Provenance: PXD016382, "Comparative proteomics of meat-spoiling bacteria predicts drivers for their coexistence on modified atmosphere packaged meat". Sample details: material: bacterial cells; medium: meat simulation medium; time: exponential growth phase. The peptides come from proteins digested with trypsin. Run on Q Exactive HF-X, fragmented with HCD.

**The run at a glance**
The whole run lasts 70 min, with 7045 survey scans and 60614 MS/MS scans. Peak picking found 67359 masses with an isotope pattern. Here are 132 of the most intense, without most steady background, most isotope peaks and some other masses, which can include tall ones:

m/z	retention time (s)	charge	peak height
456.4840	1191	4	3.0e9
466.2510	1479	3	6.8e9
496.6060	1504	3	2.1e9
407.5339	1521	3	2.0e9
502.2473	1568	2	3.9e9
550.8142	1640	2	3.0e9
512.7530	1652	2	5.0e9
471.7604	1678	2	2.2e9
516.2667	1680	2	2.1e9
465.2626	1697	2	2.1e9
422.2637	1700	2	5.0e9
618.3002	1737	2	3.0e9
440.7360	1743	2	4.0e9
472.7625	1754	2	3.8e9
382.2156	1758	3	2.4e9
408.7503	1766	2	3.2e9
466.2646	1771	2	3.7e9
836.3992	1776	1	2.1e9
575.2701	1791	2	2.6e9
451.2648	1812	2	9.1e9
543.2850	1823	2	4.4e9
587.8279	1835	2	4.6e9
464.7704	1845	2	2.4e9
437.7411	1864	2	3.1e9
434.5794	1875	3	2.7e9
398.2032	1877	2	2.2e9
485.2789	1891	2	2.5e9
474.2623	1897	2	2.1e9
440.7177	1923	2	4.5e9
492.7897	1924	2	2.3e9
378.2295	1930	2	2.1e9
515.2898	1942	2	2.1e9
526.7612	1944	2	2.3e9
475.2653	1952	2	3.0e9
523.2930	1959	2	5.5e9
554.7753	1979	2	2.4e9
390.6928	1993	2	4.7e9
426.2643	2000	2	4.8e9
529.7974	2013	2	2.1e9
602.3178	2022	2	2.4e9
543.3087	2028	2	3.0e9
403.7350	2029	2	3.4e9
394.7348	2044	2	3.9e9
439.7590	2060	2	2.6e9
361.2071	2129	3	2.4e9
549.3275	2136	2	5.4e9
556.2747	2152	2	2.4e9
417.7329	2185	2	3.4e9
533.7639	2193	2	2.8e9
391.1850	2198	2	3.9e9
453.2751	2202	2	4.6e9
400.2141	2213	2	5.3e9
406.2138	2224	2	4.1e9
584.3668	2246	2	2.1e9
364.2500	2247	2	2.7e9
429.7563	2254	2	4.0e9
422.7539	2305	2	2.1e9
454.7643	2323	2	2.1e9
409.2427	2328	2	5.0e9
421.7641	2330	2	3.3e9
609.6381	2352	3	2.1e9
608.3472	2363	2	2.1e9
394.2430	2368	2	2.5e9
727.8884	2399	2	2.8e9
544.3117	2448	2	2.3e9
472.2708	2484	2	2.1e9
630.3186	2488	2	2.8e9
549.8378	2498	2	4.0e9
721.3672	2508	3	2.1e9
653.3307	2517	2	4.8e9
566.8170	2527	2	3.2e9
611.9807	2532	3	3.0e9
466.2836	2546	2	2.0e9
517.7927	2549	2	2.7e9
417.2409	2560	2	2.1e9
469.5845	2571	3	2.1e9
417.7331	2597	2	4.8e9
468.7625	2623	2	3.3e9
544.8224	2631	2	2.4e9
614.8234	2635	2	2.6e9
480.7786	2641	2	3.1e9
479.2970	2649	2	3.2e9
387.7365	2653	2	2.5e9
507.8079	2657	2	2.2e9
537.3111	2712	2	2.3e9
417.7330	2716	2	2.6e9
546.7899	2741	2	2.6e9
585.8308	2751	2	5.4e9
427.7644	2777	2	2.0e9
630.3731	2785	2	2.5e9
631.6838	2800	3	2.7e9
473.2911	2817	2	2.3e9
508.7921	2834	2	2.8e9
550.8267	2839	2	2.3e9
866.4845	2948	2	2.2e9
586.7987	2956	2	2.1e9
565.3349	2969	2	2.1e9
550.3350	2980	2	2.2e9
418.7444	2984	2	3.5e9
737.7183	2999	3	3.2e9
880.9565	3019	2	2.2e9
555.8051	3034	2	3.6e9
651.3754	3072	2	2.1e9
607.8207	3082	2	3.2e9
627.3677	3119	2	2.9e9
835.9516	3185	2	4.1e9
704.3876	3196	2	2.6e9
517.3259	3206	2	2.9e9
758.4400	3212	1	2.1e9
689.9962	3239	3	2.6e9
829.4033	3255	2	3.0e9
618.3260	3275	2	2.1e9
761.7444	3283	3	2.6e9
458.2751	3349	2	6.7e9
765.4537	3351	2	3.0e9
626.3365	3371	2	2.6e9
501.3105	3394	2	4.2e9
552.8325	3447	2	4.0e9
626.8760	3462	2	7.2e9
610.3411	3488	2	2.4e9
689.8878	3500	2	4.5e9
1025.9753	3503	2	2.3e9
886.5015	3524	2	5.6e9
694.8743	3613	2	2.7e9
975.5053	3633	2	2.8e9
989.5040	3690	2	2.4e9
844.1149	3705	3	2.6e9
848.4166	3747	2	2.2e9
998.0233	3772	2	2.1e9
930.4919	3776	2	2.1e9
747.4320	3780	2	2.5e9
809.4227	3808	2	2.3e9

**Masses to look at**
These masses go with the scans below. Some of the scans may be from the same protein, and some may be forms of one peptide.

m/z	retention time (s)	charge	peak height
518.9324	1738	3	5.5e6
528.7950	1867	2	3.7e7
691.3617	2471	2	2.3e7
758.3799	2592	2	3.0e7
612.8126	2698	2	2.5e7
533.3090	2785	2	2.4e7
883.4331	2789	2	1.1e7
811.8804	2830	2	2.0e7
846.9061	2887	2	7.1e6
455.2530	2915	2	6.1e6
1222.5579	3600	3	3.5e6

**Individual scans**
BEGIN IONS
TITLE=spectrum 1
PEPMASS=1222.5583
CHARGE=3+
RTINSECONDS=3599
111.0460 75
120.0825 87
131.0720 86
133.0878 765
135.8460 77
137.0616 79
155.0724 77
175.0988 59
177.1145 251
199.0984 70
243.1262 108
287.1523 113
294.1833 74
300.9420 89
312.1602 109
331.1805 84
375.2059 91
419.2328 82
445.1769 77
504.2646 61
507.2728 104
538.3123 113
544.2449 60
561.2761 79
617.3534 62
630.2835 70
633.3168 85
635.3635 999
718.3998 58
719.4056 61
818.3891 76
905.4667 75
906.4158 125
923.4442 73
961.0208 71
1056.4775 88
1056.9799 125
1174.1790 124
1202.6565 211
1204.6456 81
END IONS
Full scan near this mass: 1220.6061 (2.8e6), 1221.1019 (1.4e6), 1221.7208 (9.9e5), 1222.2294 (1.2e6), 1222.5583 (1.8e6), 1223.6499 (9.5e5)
Peptide candidates: no peptide assigned

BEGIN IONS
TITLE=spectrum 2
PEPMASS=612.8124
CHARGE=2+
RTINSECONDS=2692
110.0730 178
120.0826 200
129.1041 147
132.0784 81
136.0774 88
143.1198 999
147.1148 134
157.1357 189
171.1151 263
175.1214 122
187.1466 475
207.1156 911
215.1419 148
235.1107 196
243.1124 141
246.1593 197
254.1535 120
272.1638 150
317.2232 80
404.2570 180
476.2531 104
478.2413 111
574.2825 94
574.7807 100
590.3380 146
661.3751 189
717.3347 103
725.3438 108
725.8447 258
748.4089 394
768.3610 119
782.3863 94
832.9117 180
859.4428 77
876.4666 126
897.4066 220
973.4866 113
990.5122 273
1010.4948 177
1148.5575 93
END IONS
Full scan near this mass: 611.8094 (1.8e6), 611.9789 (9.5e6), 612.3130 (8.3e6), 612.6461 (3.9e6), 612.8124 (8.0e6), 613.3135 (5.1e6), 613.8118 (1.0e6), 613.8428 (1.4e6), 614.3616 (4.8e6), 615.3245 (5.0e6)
Peptide candidates:
1. SFNQSAWSGLK [almost certain, 99%]
Fragment matches: 147.1148 y1, 317.2232 y3, 404.2570 y4, 590.3380 y5, 661.3751 y6, 748.4089 y7, 876.4666 y8, 990.5122 y9, 235.1107 b2, 129.1041 y1-H2O, 859.4428 y8-NH3, 973.4866 y9-NH3, 207.1156 a2, 120.0826 immonium F
Further peaks fit a co-eluting peptide: GITINTSHIEYETEAR (3+), giving 171.1151 b2, 175.1214 y1, 246.1593 y2, 272.1638 b3, 476.2531 y4, 768.3610 y6, 897.4066 y7, 1010.4948 y8

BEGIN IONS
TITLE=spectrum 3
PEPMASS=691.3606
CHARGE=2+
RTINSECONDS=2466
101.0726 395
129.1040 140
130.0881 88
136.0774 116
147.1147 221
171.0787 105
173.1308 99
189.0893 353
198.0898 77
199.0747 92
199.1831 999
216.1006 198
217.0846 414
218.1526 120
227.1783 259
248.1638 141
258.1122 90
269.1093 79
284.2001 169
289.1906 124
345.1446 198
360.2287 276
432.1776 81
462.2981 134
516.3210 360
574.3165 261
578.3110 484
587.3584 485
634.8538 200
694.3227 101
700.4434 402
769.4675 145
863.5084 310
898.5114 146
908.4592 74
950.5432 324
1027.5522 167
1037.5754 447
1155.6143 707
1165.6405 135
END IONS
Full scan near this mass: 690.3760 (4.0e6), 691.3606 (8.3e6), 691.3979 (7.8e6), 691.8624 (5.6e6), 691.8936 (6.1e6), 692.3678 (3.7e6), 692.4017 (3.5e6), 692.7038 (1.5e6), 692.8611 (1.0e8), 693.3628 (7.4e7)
Peptide candidates:
1. SEQSSYLAGVAAAK [almost certain, 99%]
Fragment matches: 147.1147 y1, 218.1526 y2, 289.1906 y3, 360.2287 y4, 516.3210 y6, 587.3584 y7, 700.4434 y8, 863.5084 y9, 950.5432 y10, 1037.5754 y11, 1165.6405 y12, 217.0846 b2, 345.1446 b3, 432.1776 b4, 129.1040 y1-H2O, 130.0881 y1-NH3, 574.3165 y12-H2O++, 199.0747 b2-H2O, 189.0893 a2, 198.0898 int QS-H2O, 216.1006 int QS, 258.1122 int EQ, 101.0726 immonium Q, 136.0774 immonium Y
Further peaks fit a co-eluting peptide: LIGAEEGHITLTK (2+), giving 227.1783 b2, 248.1638 y2, 284.2001 b3, 462.2981 y4, 769.4675 y7, 898.5114 y8, 1027.5522 y9, 1155.6143 y11

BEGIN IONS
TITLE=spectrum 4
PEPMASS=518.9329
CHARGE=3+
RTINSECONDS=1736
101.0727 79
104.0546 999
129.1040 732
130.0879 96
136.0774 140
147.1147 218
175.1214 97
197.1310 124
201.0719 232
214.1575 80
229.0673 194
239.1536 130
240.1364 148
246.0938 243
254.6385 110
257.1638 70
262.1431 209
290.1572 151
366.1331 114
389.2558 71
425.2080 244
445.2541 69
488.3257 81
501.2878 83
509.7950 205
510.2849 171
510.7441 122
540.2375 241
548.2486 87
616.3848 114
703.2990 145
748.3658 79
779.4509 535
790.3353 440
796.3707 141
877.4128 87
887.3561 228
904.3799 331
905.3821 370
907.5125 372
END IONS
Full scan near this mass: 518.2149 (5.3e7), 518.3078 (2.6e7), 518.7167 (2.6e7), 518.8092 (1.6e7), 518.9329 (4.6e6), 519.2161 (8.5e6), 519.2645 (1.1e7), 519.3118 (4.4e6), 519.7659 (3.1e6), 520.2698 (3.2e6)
Peptide candidates:
1. RVDHAVESLSNDGR [highly likely, 90%]
Fragment matches: 175.1214 y1, 548.2486 y5, 748.3658 y7, 877.4128 y8, 254.6385 b4++, 290.1572 b5++, 239.1536 b2-NH3
Further peaks fit a co-eluting peptide: MNSYDYDK (2+), giving 147.1147 y1, 246.0938 b2, 262.1431 y2, 425.2080 y3, 540.2375 y4, 703.2990 y5, 790.3353 y6, 904.3799 y7

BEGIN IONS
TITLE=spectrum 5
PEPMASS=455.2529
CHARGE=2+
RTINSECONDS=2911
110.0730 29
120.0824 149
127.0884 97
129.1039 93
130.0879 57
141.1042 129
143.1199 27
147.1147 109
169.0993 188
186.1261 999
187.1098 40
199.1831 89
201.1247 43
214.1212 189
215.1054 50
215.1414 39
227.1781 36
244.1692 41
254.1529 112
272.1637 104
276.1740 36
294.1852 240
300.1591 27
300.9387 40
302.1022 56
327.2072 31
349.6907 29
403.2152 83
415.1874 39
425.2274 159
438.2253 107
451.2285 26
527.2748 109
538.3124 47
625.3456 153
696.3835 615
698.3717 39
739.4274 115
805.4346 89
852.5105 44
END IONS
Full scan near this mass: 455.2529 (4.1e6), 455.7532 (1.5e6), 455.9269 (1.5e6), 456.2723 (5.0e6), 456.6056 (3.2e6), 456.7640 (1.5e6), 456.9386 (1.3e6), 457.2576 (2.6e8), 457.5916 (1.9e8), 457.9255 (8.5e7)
Peptide candidates:
1. NVASLMFK [almost certain, 99%]
Fragment matches: 147.1147 y1, 294.1852 y2, 425.2274 y3, 538.3124 y4, 625.3456 y5, 696.3835 y6, 214.1212 b2, 129.1039 y1-H2O, 130.0879 y1-NH3, 276.1740 y2-H2O, 186.1261 a2, 201.1247 int SL, 254.1529 int ASL-H2O, 272.1637 int ASL, 120.0824 immonium F

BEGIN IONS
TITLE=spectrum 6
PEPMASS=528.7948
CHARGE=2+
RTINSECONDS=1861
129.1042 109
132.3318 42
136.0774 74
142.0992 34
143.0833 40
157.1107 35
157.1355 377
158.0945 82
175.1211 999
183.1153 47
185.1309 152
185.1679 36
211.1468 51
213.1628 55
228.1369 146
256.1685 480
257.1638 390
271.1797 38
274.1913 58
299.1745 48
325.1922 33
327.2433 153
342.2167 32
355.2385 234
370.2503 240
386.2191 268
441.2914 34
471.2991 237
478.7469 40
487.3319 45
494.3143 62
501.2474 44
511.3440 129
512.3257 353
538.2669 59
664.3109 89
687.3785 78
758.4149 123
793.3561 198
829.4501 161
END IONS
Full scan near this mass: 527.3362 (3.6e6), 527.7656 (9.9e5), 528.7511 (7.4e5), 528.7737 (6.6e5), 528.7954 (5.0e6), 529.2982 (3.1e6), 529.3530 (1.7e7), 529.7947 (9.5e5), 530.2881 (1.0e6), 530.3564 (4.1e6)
Peptide candidates:
1. AGVAATDPNIK [highly likely, 90%]
Fragment matches: 471.2991 y4, 687.3785 y6, 758.4149 y7, 829.4501 y8, 228.1369 b3, 299.1745 b4, 129.1042 y1-H2O, 271.1797 a4

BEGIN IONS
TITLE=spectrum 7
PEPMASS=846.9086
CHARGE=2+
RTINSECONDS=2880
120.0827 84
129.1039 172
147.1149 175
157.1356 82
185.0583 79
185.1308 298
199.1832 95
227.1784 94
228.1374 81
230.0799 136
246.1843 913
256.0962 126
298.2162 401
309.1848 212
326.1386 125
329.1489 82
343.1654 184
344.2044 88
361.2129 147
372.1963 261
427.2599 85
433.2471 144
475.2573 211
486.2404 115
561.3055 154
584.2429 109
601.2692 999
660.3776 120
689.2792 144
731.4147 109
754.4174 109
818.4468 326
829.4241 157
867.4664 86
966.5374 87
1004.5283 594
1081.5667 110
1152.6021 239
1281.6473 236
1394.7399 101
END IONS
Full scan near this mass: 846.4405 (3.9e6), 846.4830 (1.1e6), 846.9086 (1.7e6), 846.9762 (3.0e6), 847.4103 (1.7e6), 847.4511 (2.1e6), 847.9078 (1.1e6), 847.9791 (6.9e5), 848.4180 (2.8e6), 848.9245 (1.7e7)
Peptide candidates:
1. DSASDNVWSAVQSAQK [highly likely, 90%]
Fragment matches: 147.1149 y1, 433.2471 y4, 561.3055 y5, 660.3776 y6, 731.4147 y7, 818.4468 y8, 1004.5283 y9, 689.2792 b7, 129.1039 y1-H2O, 185.0583 b2-H2O, 256.0962 b3-H2O, 329.1489 int DNV
Further peaks fit a co-eluting peptide: LALLEADVNYDTVKK (2+), giving 185.1308 b2, 298.2162 b3, 867.4664 y7, 966.5374 y8, 1081.5667 y9, 1152.6021 y10, 1281.6473 y11, 1394.7399 y12

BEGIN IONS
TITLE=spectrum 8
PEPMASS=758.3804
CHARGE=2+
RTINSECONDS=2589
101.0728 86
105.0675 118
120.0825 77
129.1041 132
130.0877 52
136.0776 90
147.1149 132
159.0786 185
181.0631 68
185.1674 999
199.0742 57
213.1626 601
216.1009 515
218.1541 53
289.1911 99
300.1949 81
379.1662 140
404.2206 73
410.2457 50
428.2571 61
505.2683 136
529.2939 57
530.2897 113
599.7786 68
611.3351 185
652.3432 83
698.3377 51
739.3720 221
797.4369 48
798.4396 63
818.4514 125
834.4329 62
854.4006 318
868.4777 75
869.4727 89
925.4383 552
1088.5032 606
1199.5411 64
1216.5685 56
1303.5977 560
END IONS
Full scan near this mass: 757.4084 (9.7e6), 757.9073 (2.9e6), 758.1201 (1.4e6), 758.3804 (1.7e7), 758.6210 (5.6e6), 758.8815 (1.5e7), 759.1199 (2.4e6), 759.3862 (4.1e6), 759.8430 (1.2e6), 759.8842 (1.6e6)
Peptide candidates:
1. IVSQYADSFTDAAK [almost certain, 99%]
Fragment matches: 147.1149 y1, 218.1541 y2, 289.1911 y3, 404.2206 y4, 505.2683 y5, 652.3432 y6, 739.3720 y7, 854.4006 y8, 925.4383 y9, 1088.5032 y10, 1216.5685 y11, 1303.5977 y12, 213.1626 b2, 300.1949 b3, 428.2571 b4, 129.1041 y1-H2O, 130.0877 y1-NH3, 1199.5411 y11-NH3, 599.7786 y11-H2O++, 410.2457 b4-H2O, 185.1674 a2, 216.1009 int SQ, 379.1662 int SQY, 101.0728 immonium Q, 120.0825 immonium F, 136.0776 immonium Y

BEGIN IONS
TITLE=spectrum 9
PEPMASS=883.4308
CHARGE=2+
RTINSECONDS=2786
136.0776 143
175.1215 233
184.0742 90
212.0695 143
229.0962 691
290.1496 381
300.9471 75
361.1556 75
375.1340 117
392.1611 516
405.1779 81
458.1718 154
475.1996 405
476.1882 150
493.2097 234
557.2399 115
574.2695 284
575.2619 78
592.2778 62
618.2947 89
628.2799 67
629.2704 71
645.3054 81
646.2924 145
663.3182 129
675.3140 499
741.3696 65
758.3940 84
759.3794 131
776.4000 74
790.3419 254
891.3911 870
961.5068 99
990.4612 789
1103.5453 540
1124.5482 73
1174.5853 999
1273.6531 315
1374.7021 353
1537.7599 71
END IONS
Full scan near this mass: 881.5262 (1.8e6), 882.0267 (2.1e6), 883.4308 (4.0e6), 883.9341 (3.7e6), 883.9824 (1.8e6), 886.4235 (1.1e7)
Peptide candidates:
1. NNYTVALVTDGGGVDDR [almost certain, 99%]
Fragment matches: 175.1215 y1, 290.1496 y2, 405.1779 y3, 618.2947 y6, 675.3140 y7, 790.3419 y8, 891.3911 y9, 990.4612 y10, 1103.5453 y11, 1174.5853 y12, 1273.6531 y13, 1374.7021 y14, 1537.7599 y15, 229.0962 b2, 392.1611 b3, 493.2097 b4, 592.2778 b5, 663.3182 b6, 776.4000 b7, 212.0695 b2-NH3, 375.1340 b3-NH3, 475.1996 b4-H2O, 476.1882 b4-NH3, 574.2695 b5-H2O, 645.3054 b6-H2O, 646.2924 b6-NH3, 758.3940 b7-H2O, 759.3794 b7-NH3, 136.0776 immonium Y

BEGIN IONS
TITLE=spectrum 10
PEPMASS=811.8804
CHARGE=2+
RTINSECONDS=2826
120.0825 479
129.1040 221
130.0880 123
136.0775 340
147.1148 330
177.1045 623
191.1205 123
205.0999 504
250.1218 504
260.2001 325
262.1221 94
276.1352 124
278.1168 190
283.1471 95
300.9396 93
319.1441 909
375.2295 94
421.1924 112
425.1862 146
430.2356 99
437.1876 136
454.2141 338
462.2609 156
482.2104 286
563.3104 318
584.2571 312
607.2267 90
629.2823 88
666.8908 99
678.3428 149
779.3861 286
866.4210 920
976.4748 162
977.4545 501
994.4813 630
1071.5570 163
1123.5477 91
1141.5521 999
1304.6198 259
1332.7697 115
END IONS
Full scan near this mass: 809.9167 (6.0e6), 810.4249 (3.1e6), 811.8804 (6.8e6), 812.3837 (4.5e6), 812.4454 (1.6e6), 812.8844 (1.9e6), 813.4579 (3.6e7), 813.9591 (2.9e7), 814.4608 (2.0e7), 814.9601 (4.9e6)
Peptide candidates:
1. GFNYFQSTDTSDIK [almost certain, 99%]
Fragment matches: 147.1148 y1, 260.2001 y2, 375.2295 y3, 462.2609 y4, 563.3104 y5, 678.3428 y6, 779.3861 y7, 866.4210 y8, 994.4813 y9, 1141.5521 y10, 1304.6198 y11, 205.0999 b2, 319.1441 b3, 482.2104 b4, 629.2823 b5, 129.1040 y1-H2O, 130.0880 y1-NH3, 976.4748 y9-H2O, 977.4545 y9-NH3, 1123.5477 y10-H2O, 177.1045 a2, 454.2141 a4, 250.1218 int NY-CO, 262.1221 int FN, 278.1168 int NY, 425.1862 int FNY, 120.0825 immonium F, 136.0775 immonium Y

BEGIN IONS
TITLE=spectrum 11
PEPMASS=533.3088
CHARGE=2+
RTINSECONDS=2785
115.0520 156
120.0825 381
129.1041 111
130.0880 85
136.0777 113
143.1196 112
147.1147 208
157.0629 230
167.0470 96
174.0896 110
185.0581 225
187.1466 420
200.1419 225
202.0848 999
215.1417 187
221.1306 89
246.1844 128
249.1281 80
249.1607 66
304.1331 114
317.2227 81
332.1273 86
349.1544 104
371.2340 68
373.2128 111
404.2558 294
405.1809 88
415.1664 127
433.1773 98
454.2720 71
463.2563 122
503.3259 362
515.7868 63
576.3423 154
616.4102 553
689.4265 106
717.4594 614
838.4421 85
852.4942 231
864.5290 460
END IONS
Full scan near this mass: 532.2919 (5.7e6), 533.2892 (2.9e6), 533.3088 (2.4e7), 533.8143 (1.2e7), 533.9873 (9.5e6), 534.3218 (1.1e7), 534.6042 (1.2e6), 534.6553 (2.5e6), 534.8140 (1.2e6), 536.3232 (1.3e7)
Peptide candidates:
1. SNFTLVSAVK [almost certain, 99%]
Fragment matches: 147.1147 y1, 246.1844 y2, 317.2227 y3, 404.2558 y4, 503.3259 y5, 616.4102 y6, 717.4594 y7, 864.5290 y8, 202.0848 b2, 349.1544 b3, 129.1041 y1-H2O, 130.0880 y1-NH3, 185.0581 b2-NH3, 332.1273 b3-NH3, 433.1773 b4-NH3, 174.0896 a2, 187.1466 int TL-CO, 215.1417 int TL, 221.1306 int FT-CO, 249.1281 int FT, 371.2340 int LVSA, 120.0825 immonium F

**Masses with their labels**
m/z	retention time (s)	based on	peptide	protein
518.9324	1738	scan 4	RVDHAVESLSNDGR	BMP family ABC transporter substrate-binding protein (A0A9Q3SVX7)
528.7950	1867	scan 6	AGVAATDPNIK	BMP family ABC transporter substrate-binding protein (A0A9Q3SVX7)
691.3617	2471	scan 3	SEQSSYLAGVAAAK	BMP family ABC transporter substrate-binding protein (A0A9Q3SVX7)
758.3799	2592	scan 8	IVSQYADSFTDAAK	BMP family ABC transporter substrate-binding protein (A0A9Q3SVX7)
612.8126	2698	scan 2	SFNQSAWSGLK	BMP family ABC transporter substrate-binding protein (A0A9Q3SVX7)
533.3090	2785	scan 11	SNFTLVSAVK	BMP family ABC transporter substrate-binding protein (A0A9Q3SVX7)
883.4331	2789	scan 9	NNYTVALVTDGGGVDDR	BMP family ABC transporter substrate-binding protein (A0A9Q3SVX7)
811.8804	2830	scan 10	GFNYFQSTDTSDIK	BMP family ABC transporter substrate-binding protein (A0A9Q3SVX7)
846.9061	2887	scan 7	DSASDNVWSAVQSAQK	BMP family ABC transporter substrate-binding protein (A0A9Q3SVX7)
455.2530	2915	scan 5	NVASLMFK	BMP family ABC transporter substrate-binding protein (A0A9Q3SVX7)
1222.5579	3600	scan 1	unlabelled	-

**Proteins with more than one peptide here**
- Scans 2, 3, 4, 5, 6, 7, 8, 9, 10 and 11: 10 peptides of BMP family ABC transporter substrate-binding protein (C122C_0940, A0A9Q3SVX7). These scans cover residues 36-63, 77-90, 138-159, 186-210, 279-302 and 326-341 of its 354 residues.